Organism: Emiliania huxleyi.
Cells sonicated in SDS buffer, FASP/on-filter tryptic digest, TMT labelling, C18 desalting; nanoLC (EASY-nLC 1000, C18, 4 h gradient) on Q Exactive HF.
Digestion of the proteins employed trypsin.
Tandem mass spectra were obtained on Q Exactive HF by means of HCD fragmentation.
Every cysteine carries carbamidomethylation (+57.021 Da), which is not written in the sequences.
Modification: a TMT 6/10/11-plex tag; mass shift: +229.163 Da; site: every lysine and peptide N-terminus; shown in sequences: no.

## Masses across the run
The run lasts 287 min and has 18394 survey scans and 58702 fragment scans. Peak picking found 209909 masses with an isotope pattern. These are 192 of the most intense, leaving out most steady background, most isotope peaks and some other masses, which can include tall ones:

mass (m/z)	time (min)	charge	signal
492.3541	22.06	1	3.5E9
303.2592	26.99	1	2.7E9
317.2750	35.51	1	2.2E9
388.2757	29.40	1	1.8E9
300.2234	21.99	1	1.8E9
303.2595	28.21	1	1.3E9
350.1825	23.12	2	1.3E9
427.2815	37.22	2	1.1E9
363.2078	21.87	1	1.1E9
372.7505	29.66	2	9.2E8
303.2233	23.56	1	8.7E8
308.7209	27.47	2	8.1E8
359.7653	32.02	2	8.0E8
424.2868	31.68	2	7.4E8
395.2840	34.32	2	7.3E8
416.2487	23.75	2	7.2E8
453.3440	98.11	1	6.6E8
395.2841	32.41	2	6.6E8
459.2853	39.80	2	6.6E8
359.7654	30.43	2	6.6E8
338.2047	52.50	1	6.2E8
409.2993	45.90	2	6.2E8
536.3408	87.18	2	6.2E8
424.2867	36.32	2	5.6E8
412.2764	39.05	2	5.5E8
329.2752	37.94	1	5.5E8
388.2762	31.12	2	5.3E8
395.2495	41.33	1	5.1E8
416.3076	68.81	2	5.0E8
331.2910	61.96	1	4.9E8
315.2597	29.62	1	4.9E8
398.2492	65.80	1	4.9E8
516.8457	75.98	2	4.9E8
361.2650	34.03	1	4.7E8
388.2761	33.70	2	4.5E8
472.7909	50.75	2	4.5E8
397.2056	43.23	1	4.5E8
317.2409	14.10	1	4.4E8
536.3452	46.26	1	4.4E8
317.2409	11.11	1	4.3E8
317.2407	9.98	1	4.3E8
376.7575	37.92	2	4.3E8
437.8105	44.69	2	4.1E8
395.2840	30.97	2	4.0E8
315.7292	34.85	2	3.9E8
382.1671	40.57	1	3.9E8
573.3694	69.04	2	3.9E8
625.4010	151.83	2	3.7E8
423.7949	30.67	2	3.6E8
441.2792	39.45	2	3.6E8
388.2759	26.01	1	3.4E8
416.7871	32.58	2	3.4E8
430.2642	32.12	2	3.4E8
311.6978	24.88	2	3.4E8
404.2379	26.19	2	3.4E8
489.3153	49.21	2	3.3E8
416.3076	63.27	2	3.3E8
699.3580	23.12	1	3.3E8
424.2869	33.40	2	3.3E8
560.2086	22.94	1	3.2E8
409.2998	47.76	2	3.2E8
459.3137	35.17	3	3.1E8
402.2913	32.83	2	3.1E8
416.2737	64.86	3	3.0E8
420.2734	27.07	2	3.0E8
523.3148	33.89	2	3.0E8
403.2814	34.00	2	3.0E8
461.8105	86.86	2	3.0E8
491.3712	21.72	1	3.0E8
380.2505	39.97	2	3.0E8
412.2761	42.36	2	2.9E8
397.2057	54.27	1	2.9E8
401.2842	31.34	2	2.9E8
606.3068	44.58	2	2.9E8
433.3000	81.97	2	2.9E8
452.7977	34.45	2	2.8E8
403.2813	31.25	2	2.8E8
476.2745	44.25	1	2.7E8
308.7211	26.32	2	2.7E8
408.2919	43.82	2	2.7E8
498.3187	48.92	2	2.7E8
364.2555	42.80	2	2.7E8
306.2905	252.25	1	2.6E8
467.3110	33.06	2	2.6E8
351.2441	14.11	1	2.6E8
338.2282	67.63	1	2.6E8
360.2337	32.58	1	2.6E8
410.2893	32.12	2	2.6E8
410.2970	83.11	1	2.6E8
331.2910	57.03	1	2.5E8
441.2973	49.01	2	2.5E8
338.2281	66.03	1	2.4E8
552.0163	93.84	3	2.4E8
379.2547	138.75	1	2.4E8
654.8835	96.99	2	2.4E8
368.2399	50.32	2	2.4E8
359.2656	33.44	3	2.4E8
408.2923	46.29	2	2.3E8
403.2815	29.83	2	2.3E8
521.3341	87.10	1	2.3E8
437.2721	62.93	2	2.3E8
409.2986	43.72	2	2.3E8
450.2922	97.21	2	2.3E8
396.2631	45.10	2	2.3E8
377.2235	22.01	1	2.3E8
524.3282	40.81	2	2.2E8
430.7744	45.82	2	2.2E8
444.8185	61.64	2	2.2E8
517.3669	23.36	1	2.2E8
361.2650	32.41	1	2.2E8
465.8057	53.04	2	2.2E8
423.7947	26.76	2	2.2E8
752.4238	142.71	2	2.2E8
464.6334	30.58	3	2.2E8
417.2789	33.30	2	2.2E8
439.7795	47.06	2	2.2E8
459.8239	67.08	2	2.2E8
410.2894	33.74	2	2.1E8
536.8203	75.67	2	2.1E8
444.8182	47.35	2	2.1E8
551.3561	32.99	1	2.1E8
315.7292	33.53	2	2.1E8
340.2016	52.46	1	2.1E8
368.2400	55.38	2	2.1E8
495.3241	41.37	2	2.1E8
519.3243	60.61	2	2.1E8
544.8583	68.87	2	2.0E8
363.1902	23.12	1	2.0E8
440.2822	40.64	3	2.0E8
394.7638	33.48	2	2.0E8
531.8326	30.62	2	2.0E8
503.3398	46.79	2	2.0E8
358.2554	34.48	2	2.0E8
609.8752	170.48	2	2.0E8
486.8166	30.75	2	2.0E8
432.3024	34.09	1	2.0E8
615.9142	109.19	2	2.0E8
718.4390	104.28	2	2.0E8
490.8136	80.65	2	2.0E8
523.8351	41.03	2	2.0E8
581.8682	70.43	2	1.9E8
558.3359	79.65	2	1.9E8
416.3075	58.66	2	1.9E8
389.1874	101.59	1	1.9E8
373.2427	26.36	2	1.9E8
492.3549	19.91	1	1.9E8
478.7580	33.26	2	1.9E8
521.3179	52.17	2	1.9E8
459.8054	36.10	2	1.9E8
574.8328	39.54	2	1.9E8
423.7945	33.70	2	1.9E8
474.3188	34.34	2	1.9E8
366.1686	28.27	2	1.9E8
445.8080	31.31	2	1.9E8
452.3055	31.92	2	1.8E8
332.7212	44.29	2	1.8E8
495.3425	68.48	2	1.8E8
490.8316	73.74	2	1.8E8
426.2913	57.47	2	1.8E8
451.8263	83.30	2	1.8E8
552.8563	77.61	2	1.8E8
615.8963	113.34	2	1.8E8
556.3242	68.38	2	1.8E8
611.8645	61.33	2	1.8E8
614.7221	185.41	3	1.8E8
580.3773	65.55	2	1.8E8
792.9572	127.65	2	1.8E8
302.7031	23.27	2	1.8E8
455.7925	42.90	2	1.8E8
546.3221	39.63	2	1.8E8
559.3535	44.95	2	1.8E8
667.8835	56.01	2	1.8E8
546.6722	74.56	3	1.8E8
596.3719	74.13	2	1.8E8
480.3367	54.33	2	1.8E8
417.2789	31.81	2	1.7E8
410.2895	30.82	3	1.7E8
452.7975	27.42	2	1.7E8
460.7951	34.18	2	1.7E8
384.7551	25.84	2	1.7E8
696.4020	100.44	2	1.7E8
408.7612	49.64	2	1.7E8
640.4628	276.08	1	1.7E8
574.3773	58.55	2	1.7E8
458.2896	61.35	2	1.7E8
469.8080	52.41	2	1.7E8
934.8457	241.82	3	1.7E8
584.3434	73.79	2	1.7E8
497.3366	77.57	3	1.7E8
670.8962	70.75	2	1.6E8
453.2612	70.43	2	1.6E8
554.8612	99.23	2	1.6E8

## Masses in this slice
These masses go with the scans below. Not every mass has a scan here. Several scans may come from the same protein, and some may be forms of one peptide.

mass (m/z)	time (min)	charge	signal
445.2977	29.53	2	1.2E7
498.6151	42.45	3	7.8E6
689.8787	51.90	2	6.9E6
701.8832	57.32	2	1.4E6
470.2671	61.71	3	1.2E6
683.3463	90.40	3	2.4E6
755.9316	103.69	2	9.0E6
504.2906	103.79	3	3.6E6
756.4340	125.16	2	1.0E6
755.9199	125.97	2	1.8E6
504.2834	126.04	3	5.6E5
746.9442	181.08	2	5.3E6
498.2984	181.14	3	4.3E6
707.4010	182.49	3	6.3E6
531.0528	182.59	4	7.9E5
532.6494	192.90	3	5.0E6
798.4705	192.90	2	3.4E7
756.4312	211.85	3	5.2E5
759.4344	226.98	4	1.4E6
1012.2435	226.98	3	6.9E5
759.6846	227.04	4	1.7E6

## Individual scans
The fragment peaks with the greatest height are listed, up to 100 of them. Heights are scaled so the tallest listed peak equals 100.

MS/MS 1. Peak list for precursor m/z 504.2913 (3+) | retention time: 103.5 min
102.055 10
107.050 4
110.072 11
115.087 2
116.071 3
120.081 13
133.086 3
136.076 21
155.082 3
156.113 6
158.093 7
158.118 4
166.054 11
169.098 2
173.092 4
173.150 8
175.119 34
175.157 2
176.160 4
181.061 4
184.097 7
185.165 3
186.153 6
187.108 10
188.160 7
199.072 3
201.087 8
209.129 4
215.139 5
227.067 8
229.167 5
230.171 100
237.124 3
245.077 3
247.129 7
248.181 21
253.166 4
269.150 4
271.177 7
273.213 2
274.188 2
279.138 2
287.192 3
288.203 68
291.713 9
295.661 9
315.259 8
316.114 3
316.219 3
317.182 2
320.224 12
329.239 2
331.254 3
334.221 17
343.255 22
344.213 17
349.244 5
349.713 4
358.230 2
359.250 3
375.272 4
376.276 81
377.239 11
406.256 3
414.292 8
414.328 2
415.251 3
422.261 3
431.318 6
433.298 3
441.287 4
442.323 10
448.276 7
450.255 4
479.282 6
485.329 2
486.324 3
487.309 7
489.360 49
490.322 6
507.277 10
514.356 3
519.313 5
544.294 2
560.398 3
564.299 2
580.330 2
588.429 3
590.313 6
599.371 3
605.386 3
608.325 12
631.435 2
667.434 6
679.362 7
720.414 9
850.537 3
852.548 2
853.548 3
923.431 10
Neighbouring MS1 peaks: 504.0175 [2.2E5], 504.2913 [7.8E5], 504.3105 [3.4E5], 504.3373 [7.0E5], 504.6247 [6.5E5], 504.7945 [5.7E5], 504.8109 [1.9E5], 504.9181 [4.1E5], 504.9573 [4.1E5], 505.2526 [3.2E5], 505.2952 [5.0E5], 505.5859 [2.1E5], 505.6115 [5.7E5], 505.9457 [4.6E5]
Best candidate: NYTAEDVIK (near certain)
From: Isocitrate lyase (ICL1, R1C144)
Ions assigned:
| m/z | ion |
|---|---|
| 102.055 | imm E |
| 136.076 | imm Y |
| 230.171 | cleaved tag |
| 316.114 | int. AED |
| 316.219 | a1 |
| 344.213 | b1 |
| 359.250 | y1-17 |
| 376.276 | y1 |
| 479.282 | a2 |
| 489.360 | y2 |
| 507.277 | b2 |
| 580.330 | a3 |
| 588.429 | y3 |
| 590.313 | b3-18 |
| 608.325 | b3 |
| 679.362 | b4 |
| 923.431 | b6 |

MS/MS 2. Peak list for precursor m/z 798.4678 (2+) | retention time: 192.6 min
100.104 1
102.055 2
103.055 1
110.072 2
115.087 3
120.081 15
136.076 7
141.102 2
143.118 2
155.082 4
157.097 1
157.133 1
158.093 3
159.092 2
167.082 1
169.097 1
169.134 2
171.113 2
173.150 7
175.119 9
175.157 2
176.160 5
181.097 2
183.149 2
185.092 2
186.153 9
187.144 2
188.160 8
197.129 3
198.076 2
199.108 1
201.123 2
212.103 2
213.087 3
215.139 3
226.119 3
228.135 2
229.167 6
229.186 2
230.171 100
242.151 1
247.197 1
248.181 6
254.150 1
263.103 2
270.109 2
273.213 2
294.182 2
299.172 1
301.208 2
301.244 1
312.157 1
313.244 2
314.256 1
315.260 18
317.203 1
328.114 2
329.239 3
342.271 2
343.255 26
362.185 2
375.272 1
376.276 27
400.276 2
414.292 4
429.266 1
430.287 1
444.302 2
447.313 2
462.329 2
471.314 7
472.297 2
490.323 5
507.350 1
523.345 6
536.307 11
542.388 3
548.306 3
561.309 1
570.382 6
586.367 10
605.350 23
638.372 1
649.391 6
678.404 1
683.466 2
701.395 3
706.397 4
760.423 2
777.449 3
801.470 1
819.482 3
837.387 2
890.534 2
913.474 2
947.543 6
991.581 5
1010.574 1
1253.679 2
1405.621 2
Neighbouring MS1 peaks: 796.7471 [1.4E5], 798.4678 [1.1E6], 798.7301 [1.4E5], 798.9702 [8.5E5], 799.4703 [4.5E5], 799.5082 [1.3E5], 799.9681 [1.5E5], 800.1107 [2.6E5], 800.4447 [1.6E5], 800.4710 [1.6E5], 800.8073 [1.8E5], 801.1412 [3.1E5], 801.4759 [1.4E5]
Best candidate: LFDTLQLCK (near certain)
From: Isocitrate lyase (ICL1, R1C144)
Ions assigned:
| m/z | ion |
|---|---|
| 120.081 | imm F |
| 230.171 | cleaved tag |
| 315.260 | a1 |
| 343.255 | b1 |
| 376.276 | y1 |
| 462.329 | a2 |
| 490.323 | b2 |
| 536.307 | y2 |
| 605.350 | b3 |
| 649.391 | y3 |
| 678.404 | a4 |
| 706.397 | b4 |
| 760.423 | y4-17 |
| 777.449 | y4 |
| 801.470 | b5-18 |
| 819.482 | b5 |
| 890.534 | y5 |
| 947.543 | b6 |
| 991.581 | y6 |
| 1253.679 | y8 |

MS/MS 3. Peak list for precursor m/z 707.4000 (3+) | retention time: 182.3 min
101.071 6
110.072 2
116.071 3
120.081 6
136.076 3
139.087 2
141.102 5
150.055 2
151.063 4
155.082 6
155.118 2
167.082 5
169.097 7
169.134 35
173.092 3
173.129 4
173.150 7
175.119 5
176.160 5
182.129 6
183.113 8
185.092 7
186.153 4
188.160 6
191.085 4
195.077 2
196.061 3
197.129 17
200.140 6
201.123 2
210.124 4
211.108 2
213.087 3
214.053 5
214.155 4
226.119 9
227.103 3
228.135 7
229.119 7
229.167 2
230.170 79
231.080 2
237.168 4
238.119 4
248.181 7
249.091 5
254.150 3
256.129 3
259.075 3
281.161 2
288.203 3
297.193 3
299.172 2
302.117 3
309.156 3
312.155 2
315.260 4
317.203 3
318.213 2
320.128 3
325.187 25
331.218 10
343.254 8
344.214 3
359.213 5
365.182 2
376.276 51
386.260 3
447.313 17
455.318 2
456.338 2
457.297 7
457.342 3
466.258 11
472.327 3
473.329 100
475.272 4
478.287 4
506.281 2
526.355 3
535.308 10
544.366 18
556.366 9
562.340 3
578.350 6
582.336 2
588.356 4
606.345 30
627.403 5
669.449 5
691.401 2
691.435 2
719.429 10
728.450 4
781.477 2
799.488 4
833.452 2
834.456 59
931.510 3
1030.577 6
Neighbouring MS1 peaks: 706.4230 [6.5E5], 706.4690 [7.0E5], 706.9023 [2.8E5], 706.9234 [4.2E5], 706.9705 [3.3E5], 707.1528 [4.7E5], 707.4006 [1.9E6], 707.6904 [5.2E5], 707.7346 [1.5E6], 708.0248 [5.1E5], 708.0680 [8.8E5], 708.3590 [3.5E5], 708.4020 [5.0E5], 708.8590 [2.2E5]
Best candidate: TFGALDPVQVATM(ox)APK (near certain)
From: Isocitrate lyase (ICL1, R1C144)
Ions assigned:
| m/z | ion |
|---|---|
| 101.071 | imm Q |
| 120.081 | imm F |
| 230.170 | cleaved tag |
| 237.168 | y2^2+ |
| 299.172 | int. QVA |
| 302.117 | int. ATM(ox)-18 |
| 312.155 | int. DPV |
| 320.128 | int. ATM(ox) |
| 325.187 | int. PVQ |
| 331.218 | b1 |
| 376.276 | y1 |
| 455.318 | y2-18 |
| 473.329 | y2 |
| 478.287 | b2 |
| 526.355 | y3-18 |
| 535.308 | b3 |
| 544.366 | y3 |
| 578.350 | a4 |
| 606.345 | b4 |
| 627.403 | y4-64 |
| 691.401 | y4 |
| 691.435 | a5 |
| 719.429 | b5 |
| 728.450 | y5-64 |
| 799.488 | y6-64 |
| 834.456 | b6 |
| 931.510 | b7 |
| 1030.577 | b8 |

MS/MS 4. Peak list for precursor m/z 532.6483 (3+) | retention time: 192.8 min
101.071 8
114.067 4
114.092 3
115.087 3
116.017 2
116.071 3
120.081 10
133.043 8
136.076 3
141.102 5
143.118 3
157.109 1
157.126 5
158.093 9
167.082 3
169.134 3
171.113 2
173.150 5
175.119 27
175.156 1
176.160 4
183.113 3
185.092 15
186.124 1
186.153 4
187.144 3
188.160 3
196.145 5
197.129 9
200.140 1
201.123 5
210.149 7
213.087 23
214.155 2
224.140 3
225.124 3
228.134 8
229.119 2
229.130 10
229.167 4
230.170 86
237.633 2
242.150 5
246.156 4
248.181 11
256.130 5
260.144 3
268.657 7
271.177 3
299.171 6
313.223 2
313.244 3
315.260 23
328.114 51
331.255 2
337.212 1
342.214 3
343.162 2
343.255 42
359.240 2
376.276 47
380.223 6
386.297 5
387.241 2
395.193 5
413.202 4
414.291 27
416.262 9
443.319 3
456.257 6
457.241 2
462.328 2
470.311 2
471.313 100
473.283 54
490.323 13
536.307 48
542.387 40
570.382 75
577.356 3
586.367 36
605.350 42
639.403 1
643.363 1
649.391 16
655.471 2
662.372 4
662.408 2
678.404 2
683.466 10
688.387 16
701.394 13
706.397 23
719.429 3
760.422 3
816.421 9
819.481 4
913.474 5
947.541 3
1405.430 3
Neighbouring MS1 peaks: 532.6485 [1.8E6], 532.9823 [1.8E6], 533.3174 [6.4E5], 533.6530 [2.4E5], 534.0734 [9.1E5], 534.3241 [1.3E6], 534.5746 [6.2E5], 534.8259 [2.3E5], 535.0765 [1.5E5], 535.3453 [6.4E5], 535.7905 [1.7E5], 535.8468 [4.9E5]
The same neutral mass as scan 2, at another charge and at about the same time. Recurring here: that scan's b2, b3, b4, b5, b6, y1, y2 and y3.
Best candidate: LFDTLQLCK (near certain)
From: Isocitrate lyase (ICL1, R1C144)
Ions assigned:
| m/z | ion |
|---|---|
| 101.071 | imm Q |
| 120.081 | imm F |
| 133.043 | imm C(cam) |
| 230.170 | cleaved tag |
| 260.144 | y2-17^2+ |
| 268.657 | y2^2+ |
| 315.260 | a1 |
| 343.255 | b1 |
| 376.276 | y1 |
| 462.328 | a2 |
| 490.323 | b2 |
| 536.307 | y2 |
| 577.356 | a3 |
| 605.350 | b3 |
| 649.391 | y3 |
| 678.404 | a4 |
| 688.387 | b4-18 |
| 706.397 | b4 |
| 760.422 | y4-17 |
| 819.481 | b5 |
| 947.541 | b6 |

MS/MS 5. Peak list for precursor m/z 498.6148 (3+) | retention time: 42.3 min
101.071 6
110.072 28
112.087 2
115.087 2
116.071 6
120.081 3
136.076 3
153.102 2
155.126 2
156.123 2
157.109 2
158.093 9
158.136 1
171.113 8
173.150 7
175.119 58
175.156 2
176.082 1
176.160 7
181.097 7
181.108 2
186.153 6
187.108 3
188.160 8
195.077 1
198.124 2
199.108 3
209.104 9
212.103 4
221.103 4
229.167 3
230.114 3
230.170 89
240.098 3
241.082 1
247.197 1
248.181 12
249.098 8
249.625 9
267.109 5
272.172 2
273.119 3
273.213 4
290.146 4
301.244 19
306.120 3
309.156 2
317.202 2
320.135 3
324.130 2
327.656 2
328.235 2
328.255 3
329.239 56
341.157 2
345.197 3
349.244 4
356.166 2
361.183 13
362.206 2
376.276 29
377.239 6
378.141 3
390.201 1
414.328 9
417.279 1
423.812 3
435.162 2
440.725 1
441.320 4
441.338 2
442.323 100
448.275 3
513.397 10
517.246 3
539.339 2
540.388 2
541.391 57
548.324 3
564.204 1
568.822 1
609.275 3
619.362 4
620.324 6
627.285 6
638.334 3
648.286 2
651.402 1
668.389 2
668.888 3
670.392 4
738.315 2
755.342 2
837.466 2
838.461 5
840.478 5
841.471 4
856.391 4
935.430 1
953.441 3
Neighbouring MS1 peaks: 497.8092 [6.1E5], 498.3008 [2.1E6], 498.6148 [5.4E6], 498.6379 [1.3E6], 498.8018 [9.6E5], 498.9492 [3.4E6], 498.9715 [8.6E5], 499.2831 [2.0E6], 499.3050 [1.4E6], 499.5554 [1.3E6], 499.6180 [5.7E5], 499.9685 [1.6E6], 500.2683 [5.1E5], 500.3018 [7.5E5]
Best candidate: VLVPTQEHADR (near certain)
From: Isocitrate lyase (ICL1, R1C144)
Ions assigned:
| m/z | ion |
|---|---|
| 101.071 | imm Q |
| 110.072 | imm H |
| 112.087 | imm R-17 |
| 157.109 | y1-18 |
| 158.093 | y1-17 |
| 171.113 | int. PT-28 |
| 175.119 | y1 |
| 181.097 | y3^2+ |
| 181.108 | int. HA-28 |
| 199.108 | int. PT |
| 209.104 | int. HA |
| 212.103 | int. TQ-18 |
| 230.114 | int. TQ |
| 230.170 | cleaved tag |
| 249.098 | int. EH-18 |
| 249.625 | y4^2+ |
| 267.109 | int. EH |
| 273.119 | y2-17 |
| 290.146 | y2 |
| 301.244 | a1 |
| 324.130 | int. HAD |
| 329.239 | b1 |
| 361.183 | y3 |
| 414.328 | a2 |
| 442.323 | b2 |
| 513.397 | a3 |
| 541.391 | b3 |
| 609.275 | y5-18 |
| 627.285 | y5 |
| 738.315 | y6-17 |
| 755.342 | y6 |
| 856.391 | y7 |
| 935.430 | y8-18 |
| 953.441 | y8 |

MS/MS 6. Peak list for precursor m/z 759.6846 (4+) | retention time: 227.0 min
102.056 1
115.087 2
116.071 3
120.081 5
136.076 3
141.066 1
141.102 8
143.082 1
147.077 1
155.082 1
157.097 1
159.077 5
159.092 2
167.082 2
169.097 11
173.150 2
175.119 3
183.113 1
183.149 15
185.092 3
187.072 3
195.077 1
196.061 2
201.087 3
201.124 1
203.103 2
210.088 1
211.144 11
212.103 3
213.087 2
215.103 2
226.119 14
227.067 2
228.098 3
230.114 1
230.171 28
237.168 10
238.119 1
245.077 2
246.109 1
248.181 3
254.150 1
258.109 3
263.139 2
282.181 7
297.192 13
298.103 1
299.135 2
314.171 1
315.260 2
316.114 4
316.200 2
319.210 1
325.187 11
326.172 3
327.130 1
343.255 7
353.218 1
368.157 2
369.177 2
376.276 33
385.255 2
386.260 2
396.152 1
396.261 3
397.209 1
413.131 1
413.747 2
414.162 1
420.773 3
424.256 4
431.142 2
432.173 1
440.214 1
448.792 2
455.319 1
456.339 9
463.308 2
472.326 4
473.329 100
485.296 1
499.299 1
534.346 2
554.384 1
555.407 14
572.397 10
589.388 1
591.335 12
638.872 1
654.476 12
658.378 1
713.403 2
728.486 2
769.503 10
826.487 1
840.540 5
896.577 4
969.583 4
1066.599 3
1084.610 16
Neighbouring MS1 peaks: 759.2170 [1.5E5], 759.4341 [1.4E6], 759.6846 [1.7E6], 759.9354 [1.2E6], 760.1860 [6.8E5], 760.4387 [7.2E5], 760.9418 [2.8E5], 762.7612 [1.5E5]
Best candidate: IIVVDAEDPLAASASSAADLPAGVVPK with an M+1 precursor (near certain)
From: Adenylyl-sulfate kinase (EHUX00137_LOCUS38871, A0A7S3WZ06)
Ions assigned:
| m/z | ion |
|---|---|
| 102.056 | imm E |
| 115.087 | int. AA-28 |
| 141.066 | int. AS-18 |
| 141.102 | int. PA-28 |
| 143.082 | int. AA |
| 157.097 | int. GV |
| 159.077 | int. AS |
| 169.097 | int. PA |
| 183.149 | int. PL-28 |
| 185.092 | int. DP-28 |
| 187.072 | int. DA |
| 201.087 | int. AE |
| 211.144 | int. PL |
| 212.103 | int. AAS-18 |
| 213.087 | int. DP |
| 215.103 | int. VD |
| 226.119 | int. PAG |
| 227.067 | int. ED-18 |
| 228.098 | int. SAS-18 |
| 230.114 | int. AAS |
| 230.171 | cleaved tag |
| 237.168 | y2^2+ |
| 245.077 | int. ED |
| 246.109 | int. SAS |
| 258.109 | int. AAD |
| 282.181 | int. PLA |
| 298.103 | int. DAE-18 |
| 314.171 | int. VVD |
| 315.260 | a1 |
| 316.114 | int. DAE |
| 325.187 | int. PAGV |
| 326.172 | int. DPL |
| 343.255 | b1 |
| 353.218 | int. PLAA |
| 376.276 | y1 |
| 397.209 | int. DPLA |
| 424.256 | int. PAGVV |
| 431.142 | int. DAED |
| 448.792 | y7^2+ |
| 455.319 | y2-18 |
| 456.339 | b2 |
| 473.329 | y2 |
| 554.384 | y3-18 |
| 555.407 | b3 |
| 572.397 | y3 |
| 654.476 | b4 |
| 728.486 | y5 |
| 769.503 | b5 |
| 840.540 | b6 |
| 896.577 | y7 |
| 969.583 | b7 |
| 1066.599 | b8-18 |
| 1084.610 | b8 |

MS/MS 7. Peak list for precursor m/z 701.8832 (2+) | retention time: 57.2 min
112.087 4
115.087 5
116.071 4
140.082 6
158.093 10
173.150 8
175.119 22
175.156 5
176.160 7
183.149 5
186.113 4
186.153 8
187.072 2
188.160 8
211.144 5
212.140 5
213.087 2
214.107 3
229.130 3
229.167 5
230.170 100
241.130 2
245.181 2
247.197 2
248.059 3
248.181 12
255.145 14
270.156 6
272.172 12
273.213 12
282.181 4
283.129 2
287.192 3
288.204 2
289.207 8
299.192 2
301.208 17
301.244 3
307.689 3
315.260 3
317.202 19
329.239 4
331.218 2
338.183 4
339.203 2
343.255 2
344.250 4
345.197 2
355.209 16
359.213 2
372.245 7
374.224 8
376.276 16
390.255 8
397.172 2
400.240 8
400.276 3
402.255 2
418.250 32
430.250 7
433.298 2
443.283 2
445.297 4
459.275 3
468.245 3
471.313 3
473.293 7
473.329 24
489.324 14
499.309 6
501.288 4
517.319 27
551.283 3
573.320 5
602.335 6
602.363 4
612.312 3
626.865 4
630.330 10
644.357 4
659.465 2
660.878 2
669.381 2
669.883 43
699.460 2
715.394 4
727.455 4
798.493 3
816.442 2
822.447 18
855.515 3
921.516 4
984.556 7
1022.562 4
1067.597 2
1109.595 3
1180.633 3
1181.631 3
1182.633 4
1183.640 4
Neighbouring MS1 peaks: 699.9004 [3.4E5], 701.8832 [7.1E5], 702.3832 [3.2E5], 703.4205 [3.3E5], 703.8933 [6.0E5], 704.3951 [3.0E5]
Best candidate: STVPLAGEM(ox)PR (near certain)
From: Isocitrate lyase (ICL1, R1C144)
Ions assigned:
| m/z | ion |
|---|---|
| 112.087 | imm R-17 |
| 158.093 | y1-17 |
| 175.119 | y1 |
| 230.170 | cleaved tag |
| 255.145 | y2-17 |
| 272.172 | y2 |
| 282.181 | int. PLA |
| 289.207 | a1 |
| 317.202 | b1 |
| 339.203 | int. PLAG |
| 355.209 | y3-64 |
| 390.255 | a2 |
| 400.240 | b2-18 |
| 418.250 | b2 |
| 468.245 | int. PLAGE |
| 489.324 | a3 |
| 499.309 | b3-18 |
| 517.319 | b3 |
| 612.312 | y6-64 |
| 669.883 | precursor-64^2+ |
| 699.460 | a5 |
| 727.455 | b5 |
| 798.493 | b6 |
| 822.447 | y8-64 |
| 855.515 | b7 |
| 921.516 | y9-64 |
| 984.556 | b8 |
| 1022.562 | y10-64 |
| 1067.597 | b9-64 |

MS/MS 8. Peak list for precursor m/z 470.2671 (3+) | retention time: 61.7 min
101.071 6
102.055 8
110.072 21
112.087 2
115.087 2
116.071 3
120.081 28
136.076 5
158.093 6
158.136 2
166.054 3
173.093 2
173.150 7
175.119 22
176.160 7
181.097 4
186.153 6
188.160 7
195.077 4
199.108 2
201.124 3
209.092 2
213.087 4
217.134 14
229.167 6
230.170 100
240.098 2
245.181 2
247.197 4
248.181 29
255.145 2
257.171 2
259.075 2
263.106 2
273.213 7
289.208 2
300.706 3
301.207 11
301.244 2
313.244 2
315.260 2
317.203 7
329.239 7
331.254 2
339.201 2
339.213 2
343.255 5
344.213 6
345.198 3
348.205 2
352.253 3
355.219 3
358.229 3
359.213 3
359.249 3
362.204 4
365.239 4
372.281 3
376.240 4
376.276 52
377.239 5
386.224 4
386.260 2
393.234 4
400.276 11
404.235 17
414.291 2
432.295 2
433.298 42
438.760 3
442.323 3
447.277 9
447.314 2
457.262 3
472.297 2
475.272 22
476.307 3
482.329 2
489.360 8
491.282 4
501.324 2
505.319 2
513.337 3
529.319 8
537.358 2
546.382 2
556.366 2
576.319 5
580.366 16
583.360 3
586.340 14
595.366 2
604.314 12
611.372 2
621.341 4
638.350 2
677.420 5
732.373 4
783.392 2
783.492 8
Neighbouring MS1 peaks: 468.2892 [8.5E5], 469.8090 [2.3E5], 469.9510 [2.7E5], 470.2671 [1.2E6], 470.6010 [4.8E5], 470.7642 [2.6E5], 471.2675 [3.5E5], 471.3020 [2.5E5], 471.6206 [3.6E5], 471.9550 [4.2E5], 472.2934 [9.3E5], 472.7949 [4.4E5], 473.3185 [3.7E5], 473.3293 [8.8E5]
Best candidate: SSAEQPFGK (near certain)
From: Adenylyl-sulfate kinase (EHUX00137_LOCUS38871, A0A7S3WZ06)
Ions assigned:
| m/z | ion |
|---|---|
| 101.071 | imm Q |
| 102.055 | imm E |
| 120.081 | imm F |
| 230.170 | cleaved tag |
| 289.208 | a1 |
| 317.203 | b1 |
| 339.213 | y4^2+ |
| 359.249 | y1-17 |
| 376.240 | a2 |
| 376.276 | y1 |
| 386.224 | b2-18 |
| 404.235 | b2 |
| 433.298 | y2 |
| 447.277 | a3 |
| 457.262 | b3-18 |
| 475.272 | b3 |
| 576.319 | a4 |
| 580.366 | y3 |
| 604.314 | b4 |
| 677.420 | y4 |
| 732.373 | b5 |

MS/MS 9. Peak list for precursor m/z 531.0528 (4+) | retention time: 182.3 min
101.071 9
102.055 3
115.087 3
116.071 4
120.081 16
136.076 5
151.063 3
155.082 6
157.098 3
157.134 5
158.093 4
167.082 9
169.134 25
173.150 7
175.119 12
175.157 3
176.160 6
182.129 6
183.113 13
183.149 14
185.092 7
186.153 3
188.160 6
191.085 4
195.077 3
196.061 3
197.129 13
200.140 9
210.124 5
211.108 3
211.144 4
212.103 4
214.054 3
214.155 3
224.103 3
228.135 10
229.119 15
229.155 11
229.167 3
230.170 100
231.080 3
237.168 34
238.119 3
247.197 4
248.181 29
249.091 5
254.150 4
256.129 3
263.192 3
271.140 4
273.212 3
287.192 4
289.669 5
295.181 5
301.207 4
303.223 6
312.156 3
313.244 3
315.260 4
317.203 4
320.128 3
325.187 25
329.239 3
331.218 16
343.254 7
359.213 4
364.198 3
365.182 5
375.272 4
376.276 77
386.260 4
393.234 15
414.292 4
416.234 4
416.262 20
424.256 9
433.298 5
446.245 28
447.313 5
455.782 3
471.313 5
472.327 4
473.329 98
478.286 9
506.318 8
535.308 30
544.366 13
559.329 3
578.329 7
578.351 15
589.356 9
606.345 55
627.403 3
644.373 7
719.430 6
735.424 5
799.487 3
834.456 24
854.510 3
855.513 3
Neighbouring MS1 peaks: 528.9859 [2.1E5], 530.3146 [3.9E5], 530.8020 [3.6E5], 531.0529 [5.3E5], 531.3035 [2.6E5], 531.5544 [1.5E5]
Best candidate: TFGALDPVQVATM(ox)APK with an M+1 precursor (near certain)
From: Isocitrate lyase (ICL1, R1C144)
Ions assigned:
| m/z | ion |
|---|---|
| 101.071 | imm Q |
| 120.081 | imm F |
| 230.170 | cleaved tag |
| 237.168 | y2^2+ |
| 303.223 | a1 |
| 312.156 | int. DPV |
| 320.128 | int. ATM(ox) |
| 325.187 | int. PVQ |
| 331.218 | b1 |
| 376.276 | y1 |
| 424.256 | int. PVQV |
| 473.329 | y2 |
| 478.286 | b2 |
| 535.308 | b3 |
| 544.366 | y3 |
| 578.351 | a4 |
| 606.345 | b4 |
| 627.403 | y4-64 |
| 719.430 | b5 |
| 799.487 | y6-64 |
| 834.456 | b6 |

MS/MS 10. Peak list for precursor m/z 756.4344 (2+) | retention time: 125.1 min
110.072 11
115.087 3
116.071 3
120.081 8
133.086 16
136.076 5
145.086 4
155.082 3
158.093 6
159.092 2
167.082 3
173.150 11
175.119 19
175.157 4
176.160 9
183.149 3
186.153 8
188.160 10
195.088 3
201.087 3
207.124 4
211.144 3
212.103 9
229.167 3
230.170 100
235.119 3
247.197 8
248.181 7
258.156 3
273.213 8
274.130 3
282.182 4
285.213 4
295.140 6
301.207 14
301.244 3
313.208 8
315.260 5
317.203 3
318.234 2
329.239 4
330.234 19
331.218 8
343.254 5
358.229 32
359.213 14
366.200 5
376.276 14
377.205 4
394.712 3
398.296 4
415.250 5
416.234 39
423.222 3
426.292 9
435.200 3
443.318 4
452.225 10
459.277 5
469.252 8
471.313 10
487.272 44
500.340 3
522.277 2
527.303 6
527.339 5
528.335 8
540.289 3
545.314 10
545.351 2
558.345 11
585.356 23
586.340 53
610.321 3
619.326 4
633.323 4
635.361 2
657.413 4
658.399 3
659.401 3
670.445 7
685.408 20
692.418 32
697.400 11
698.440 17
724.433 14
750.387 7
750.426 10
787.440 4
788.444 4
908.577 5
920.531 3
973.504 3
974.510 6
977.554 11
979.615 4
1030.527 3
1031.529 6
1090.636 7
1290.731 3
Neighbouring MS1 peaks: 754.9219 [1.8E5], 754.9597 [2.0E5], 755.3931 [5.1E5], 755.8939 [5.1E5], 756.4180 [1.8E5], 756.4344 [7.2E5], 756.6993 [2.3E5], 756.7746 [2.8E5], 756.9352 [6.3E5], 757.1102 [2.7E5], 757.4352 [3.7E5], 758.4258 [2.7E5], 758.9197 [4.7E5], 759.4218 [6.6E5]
Best candidate: QLGGLPLAPNM(ox)R (likely)
From: Adenylyl-sulfate kinase (EHUX00137_LOCUS38871, A0A7S3WZ06), if the peptide is right
Ions assigned:
| m/z | ion |
|---|---|
| 158.093 | y1-17 |
| 175.119 | y1 |
| 230.170 | cleaved tag |
| 258.156 | y2-64 |
| 330.234 | a1 |
| 358.229 | b1 |
| 443.318 | a2 |
| 469.252 | y4-64 |
| 471.313 | b2 |
| 500.340 | a3 |
| 528.335 | b3 |
| 540.289 | y5-64 |
| 585.356 | b4 |
| 670.445 | a5 |
| 698.440 | b5 |
| 724.433 | precursor-64^2+ |
| 750.426 | y7-64 |
| 908.577 | b7 |
| 920.531 | y9-64 |
| 977.554 | y10-64 |
| 979.615 | b8 |
| 1090.636 | y11-64 |

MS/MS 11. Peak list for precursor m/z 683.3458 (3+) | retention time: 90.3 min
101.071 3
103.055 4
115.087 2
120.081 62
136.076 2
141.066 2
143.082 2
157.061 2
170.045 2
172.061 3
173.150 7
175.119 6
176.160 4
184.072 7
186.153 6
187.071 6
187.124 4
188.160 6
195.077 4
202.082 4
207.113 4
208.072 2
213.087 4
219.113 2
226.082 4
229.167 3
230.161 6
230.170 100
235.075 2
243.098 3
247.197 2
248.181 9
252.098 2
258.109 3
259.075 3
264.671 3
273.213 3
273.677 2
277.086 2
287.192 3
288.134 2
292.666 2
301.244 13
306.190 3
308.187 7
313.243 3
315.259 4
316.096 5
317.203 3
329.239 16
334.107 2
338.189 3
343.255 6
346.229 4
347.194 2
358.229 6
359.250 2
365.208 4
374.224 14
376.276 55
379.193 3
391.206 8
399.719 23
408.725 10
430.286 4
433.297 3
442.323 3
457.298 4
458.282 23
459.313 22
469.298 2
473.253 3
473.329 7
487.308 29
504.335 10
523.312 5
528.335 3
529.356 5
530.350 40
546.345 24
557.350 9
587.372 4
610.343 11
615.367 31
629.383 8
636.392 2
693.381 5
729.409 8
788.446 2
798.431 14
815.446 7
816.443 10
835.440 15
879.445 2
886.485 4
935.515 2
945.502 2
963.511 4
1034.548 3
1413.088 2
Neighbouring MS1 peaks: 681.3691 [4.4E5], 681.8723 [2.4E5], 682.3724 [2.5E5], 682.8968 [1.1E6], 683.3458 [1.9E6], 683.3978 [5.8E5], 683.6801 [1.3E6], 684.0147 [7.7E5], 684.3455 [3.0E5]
Best candidate: GSLQNSFAAGEM(ox)SM(ox)K (near certain)
From: Isocitrate lyase (ICL1, R1C144)
Ions assigned:
| m/z | ion |
|---|---|
| 101.071 | imm Q |
| 120.081 | imm F |
| 230.170 | cleaved tag |
| 258.109 | int. AGE |
| 287.192 | b1 |
| 316.096 | int. GEM(ox)-18 |
| 334.107 | int. GEM(ox) |
| 346.229 | a2 |
| 347.194 | y4-64^2+ |
| 359.250 | y1-17 |
| 374.224 | b2 |
| 376.276 | y1 |
| 379.193 | y4^2+ |
| 459.313 | a3 |
| 469.298 | b3-18 |
| 487.308 | b3 |
| 523.312 | y2 |
| 546.345 | y3-64 |
| 587.372 | a4 |
| 610.343 | y3 |
| 615.367 | b4 |
| 693.381 | y4-64 |
| 729.409 | b5 |
| 788.446 | a6 |
| 798.431 | b6-18 |
| 816.443 | b6 |
| 879.445 | y6-64 |
| 935.515 | a7 |
| 945.502 | b7-18 |
| 963.511 | b7 |
| 1034.548 | b8 |

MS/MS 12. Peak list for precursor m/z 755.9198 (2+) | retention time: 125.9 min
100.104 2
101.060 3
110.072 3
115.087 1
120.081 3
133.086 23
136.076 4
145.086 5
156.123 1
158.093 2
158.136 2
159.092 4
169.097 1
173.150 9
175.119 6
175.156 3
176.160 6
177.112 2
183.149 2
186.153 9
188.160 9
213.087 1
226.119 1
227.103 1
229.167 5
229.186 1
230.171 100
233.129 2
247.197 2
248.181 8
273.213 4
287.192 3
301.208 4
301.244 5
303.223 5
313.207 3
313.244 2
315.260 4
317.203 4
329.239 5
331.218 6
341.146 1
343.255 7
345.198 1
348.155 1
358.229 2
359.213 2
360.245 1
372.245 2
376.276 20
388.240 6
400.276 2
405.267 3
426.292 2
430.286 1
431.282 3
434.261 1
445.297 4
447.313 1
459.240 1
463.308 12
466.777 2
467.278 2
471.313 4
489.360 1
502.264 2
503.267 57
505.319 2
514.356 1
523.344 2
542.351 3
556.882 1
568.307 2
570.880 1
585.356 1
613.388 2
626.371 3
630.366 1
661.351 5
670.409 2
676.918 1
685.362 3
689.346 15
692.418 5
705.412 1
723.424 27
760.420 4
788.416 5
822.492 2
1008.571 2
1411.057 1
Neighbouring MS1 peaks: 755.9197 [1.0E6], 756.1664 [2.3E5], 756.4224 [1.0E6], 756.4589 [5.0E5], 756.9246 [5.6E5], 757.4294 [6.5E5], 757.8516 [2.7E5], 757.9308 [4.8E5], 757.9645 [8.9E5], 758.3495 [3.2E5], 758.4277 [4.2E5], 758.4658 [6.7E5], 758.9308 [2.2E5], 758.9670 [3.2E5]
Best candidate: TGDWVPYSK (near certain)
From: Adenylyl-sulfate kinase (EHUX00137_LOCUS38871, A0A7S3WZ06)
Ions assigned:
| m/z | ion |
|---|---|
| 136.076 | imm Y |
| 159.092 | imm W |
| 230.171 | cleaved tag |
| 303.223 | a1 |
| 331.218 | b1 |
| 348.155 | int. PYS |
| 360.245 | a2 |
| 376.276 | y1 |
| 388.240 | b2 |
| 445.297 | y2-18 |
| 463.308 | y2 |
| 503.267 | b3 |
| 626.371 | y3 |
| 661.351 | a4 |
| 689.346 | b4 |
| 705.412 | y4-18 |
| 723.424 | y4 |
| 760.420 | a5 |
| 788.416 | b5 |
| 822.492 | y5 |
| 1008.571 | y6 |

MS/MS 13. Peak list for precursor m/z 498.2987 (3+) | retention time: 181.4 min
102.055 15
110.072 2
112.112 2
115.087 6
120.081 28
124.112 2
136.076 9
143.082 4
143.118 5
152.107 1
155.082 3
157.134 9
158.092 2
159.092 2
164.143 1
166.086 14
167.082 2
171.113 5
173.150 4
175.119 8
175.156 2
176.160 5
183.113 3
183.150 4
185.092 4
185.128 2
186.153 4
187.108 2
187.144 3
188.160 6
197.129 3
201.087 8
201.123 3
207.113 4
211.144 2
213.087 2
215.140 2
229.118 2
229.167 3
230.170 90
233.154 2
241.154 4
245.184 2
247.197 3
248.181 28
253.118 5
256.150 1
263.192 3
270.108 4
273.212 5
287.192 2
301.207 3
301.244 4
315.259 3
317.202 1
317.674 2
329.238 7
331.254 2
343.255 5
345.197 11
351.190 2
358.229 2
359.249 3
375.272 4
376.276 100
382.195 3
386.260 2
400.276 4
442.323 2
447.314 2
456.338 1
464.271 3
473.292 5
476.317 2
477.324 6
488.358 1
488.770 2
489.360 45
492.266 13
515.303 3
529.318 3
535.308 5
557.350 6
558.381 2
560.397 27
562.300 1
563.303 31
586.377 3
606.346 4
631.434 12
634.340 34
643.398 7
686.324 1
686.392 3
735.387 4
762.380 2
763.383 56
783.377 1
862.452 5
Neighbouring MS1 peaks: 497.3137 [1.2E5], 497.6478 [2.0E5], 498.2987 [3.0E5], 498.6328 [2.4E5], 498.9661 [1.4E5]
Best candidate: DFAAEVAALK (near certain)
From: Isocitrate lyase (ICL1, R1C144)
Ions assigned:
| m/z | ion |
|---|---|
| 102.055 | imm E |
| 115.087 | int. AA-28 |
| 120.081 | imm F |
| 143.082 | int. AA |
| 143.118 | int. VA-28 |
| 157.134 | int. AL-28 |
| 171.113 | int. VA |
| 185.128 | int. AL |
| 201.087 | int. AE |
| 201.123 | int. EV-28 |
| 229.118 | int. EV |
| 230.170 | cleaved tag |
| 245.184 | y2^2+ |
| 317.202 | a1 |
| 345.197 | b1 |
| 359.249 | y1-17 |
| 376.276 | y1 |
| 464.271 | a2 |
| 489.360 | y2 |
| 492.266 | b2 |
| 535.308 | a3 |
| 560.397 | y3 |
| 563.303 | b3 |
| 606.346 | a4 |
| 631.434 | y4 |
| 634.340 | b4 |
| 735.387 | a5 |
| 763.383 | b5 |
| 862.452 | b6 |

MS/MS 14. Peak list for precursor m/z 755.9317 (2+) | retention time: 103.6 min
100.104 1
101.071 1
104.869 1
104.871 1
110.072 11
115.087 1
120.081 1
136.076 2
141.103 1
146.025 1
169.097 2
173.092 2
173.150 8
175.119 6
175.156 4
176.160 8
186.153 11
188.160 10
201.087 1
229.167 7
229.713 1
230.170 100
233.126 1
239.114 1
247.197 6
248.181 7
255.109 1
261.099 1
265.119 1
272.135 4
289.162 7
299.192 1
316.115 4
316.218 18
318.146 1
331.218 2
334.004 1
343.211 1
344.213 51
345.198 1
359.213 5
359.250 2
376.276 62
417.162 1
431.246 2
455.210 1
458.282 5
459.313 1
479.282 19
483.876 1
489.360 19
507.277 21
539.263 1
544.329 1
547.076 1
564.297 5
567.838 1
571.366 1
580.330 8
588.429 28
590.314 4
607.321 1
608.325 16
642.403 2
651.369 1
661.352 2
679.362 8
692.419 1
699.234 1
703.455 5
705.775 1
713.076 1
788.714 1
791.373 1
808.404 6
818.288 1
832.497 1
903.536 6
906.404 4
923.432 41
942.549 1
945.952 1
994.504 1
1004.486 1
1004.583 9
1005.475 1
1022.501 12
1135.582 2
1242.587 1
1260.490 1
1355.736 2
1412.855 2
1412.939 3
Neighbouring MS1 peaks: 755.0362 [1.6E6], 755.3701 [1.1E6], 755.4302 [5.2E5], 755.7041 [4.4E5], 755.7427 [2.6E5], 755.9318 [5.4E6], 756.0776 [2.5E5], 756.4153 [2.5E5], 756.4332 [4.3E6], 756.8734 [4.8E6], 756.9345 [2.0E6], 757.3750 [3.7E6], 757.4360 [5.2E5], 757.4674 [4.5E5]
Same neutral mass as scan 1, in a different charge state and at about the same time. Shared peaks include that scan's b1, b2, b3, b4, b6, y1, y2 and y3.
Best candidate: NYTAEDVIK (near certain)
From: Isocitrate lyase (ICL1, R1C144)
Ions assigned:
| m/z | ion |
|---|---|
| 136.076 | imm Y |
| 173.092 | int. TA |
| 201.087 | int. AE |
| 230.170 | cleaved tag |
| 265.119 | int. YT |
| 316.115 | int. AED |
| 316.218 | a1 |
| 344.213 | b1 |
| 359.250 | y1-17 |
| 376.276 | y1 |
| 417.162 | int. TAED |
| 479.282 | a2 |
| 489.360 | y2 |
| 507.277 | b2 |
| 580.330 | a3 |
| 588.429 | y3 |
| 590.314 | b3-18 |
| 608.325 | b3 |
| 651.369 | a4 |
| 661.352 | b4-18 |
| 679.362 | b4 |
| 703.455 | y4 |
| 791.373 | b5-17 |
| 808.404 | b5 |
| 832.497 | y5 |
| 903.536 | y6 |
| 906.404 | b6-17 |
| 923.432 | b6 |
| 994.504 | a7 |
| 1004.486 | b7-18 |
| 1004.583 | y7 |
| 1005.475 | b7-17 |
| 1022.501 | b7 |
| 1135.582 | b8 |

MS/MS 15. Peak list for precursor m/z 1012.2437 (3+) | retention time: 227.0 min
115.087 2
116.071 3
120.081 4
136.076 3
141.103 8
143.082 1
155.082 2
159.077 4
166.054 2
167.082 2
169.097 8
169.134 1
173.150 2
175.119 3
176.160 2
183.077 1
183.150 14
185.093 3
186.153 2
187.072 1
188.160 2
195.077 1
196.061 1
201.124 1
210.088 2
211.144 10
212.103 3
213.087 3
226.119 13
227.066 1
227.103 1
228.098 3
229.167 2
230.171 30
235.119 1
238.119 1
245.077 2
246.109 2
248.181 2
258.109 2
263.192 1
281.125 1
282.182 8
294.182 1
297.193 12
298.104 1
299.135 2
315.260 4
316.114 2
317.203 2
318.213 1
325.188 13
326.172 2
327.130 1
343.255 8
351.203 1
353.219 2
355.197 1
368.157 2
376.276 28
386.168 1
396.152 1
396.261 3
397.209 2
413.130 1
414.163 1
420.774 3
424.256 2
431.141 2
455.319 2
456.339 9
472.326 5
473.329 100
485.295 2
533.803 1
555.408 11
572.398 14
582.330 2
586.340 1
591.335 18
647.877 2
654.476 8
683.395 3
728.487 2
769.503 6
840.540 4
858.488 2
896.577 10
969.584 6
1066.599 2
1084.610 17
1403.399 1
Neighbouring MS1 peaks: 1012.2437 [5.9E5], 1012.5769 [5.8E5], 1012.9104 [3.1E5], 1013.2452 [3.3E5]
Best candidate: IIVVDAEDPLAASASSAADLPAGVVPK (near certain)
From: Adenylyl-sulfate kinase (EHUX00137_LOCUS38871, A0A7S3WZ06)
Ions assigned:
| m/z | ion |
|---|---|
| 115.087 | int. AA-28 |
| 141.103 | int. PA-28 |
| 143.082 | int. AA |
| 159.077 | int. AS |
| 169.097 | int. PA |
| 183.150 | int. PL-28 |
| 185.093 | int. DP-28 |
| 187.072 | int. DA |
| 211.144 | int. PL |
| 213.087 | int. DP |
| 226.119 | int. PAG |
| 227.066 | int. ED-18 |
| 228.098 | int. SAS-18 |
| 230.171 | cleaved tag |
| 245.077 | int. ED |
| 246.109 | int. SAS |
| 258.109 | int. AAD |
| 282.182 | int. PLA |
| 298.104 | int. DAE-18 |
| 315.260 | a1 |
| 316.114 | int. DAE |
| 325.188 | int. PAGV |
| 326.172 | int. DPL |
| 343.255 | b1 |
| 353.219 | int. PLAA |
| 376.276 | y1 |
| 397.209 | int. DPLA |
| 424.256 | int. PAGVV |
| 431.141 | int. DAED |
| 455.319 | y2-18 |
| 456.339 | b2 |
| 473.329 | y2 |
| 555.408 | b3 |
| 572.398 | y3 |
| 654.476 | b4 |
| 728.487 | y5 |
| 769.503 | b5 |
| 840.540 | b6 |
| 896.577 | y7 |
| 969.584 | b7 |
| 1066.599 | b8-18 |
| 1084.610 | b8 |

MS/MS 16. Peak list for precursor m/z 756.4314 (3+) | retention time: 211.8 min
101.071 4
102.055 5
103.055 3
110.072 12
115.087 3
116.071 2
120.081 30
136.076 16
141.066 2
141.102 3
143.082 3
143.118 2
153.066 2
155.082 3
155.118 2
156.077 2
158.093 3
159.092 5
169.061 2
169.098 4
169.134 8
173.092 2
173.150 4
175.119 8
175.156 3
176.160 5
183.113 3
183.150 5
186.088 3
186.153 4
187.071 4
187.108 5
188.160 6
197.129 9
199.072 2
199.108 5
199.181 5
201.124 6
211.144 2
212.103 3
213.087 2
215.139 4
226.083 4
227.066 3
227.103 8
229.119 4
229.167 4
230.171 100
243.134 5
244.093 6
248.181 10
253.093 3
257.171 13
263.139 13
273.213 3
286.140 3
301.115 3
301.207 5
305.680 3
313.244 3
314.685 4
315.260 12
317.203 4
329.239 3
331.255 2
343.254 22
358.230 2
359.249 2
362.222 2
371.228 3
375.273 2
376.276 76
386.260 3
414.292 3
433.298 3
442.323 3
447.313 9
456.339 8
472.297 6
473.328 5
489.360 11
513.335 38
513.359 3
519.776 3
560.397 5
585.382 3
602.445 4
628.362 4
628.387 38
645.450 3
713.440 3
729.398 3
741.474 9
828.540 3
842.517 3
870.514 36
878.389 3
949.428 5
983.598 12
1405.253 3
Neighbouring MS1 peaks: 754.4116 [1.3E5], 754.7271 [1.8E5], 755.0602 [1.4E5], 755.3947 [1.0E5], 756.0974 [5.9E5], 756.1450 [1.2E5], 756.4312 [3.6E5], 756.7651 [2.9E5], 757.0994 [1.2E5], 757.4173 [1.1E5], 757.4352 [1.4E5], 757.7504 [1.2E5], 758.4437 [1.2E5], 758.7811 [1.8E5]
Best candidate: ILGDLELIDQGELDHK with an M+1 precursor (near certain)
From: Adenylyl-sulfate kinase (EHUX00137_LOCUS38871, A0A7S3WZ06)
Ions assigned:
| m/z | ion |
|---|---|
| 101.071 | imm Q |
| 102.055 | imm E |
| 110.072 | imm H |
| 230.171 | cleaved tag |
| 257.171 | y2^2+ |
| 286.140 | int. LGD |
| 301.115 | int. DQG |
| 305.680 | y3-18^2+ |
| 314.685 | y3^2+ |
| 315.260 | a1 |
| 343.254 | b1 |
| 359.249 | y1-17 |
| 362.222 | y4-18^2+ |
| 371.228 | y4^2+ |
| 376.276 | y1 |
| 456.339 | b2 |
| 513.335 | y2 |
| 513.359 | b3 |
| 519.776 | y7-17^2+ |
| 628.362 | y3 |
| 628.387 | b4 |
| 741.474 | b5 |
| 842.517 | a6 |
| 870.514 | b6 |
| 983.598 | b7 |

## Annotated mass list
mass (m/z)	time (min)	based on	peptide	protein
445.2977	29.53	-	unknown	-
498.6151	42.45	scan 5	VLVPTQEHADR	ICL1
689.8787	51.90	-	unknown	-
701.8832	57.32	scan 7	STVPLAGEM(ox)PR	ICL1
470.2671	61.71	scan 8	SSAEQPFGK	Adenylyl-sulfate kinase (A0A7S3WZ06)
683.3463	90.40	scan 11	GSLQNSFAAGEM(ox)SM(ox)K	ICL1
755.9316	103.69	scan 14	NYTAEDVIK	ICL1
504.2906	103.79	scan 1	NYTAEDVIK	ICL1
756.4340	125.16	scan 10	QLGGLPLAPNM(ox)R (uncertain)	Adenylyl-sulfate kinase (A0A7S3WZ06), if the peptide is right
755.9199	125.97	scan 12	TGDWVPYSK	Adenylyl-sulfate kinase (A0A7S3WZ06)
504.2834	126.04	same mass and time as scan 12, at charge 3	TGDWVPYSK	Adenylyl-sulfate kinase (A0A7S3WZ06)
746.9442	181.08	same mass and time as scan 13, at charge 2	DFAAEVAALK	ICL1
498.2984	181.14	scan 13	DFAAEVAALK	ICL1
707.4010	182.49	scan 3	TFGALDPVQVATM(ox)APK	ICL1
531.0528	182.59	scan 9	TFGALDPVQVATM(ox)APK with an M+1 precursor	ICL1
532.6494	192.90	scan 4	LFDTLQLCK	ICL1
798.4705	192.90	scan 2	LFDTLQLCK	ICL1
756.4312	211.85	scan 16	ILGDLELIDQGELDHK with an M+1 precursor	Adenylyl-sulfate kinase (A0A7S3WZ06)
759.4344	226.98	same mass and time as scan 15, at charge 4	IIVVDAEDPLAASASSAADLPAGVVPK	Adenylyl-sulfate kinase (A0A7S3WZ06)
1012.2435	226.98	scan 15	IIVVDAEDPLAASASSAADLPAGVVPK	Adenylyl-sulfate kinase (A0A7S3WZ06)
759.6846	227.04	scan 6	IIVVDAEDPLAASASSAADLPAGVVPK with an M+1 precursor	Adenylyl-sulfate kinase (A0A7S3WZ06)

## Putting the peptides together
- Scans 1, 2, 3, 4, 5, 7, 9, 11, 13 and 14: 7 peptides of Isocitrate lyase (ICL1, R1C144). These scans cover residues 19-29, 36-45, 59-67, 70-93, 101-116 and 235-245 of its 605 residues.
- Scans 6, 8, 12, 15 and 16: 4 peptides of Adenylyl-sulfate kinase (EHUX00137_LOCUS38871, A0A7S3WZ06). These scans cover residues 794-802, 815-823 and 947-989 of its 1046 residues. Scan 10 may belong here too.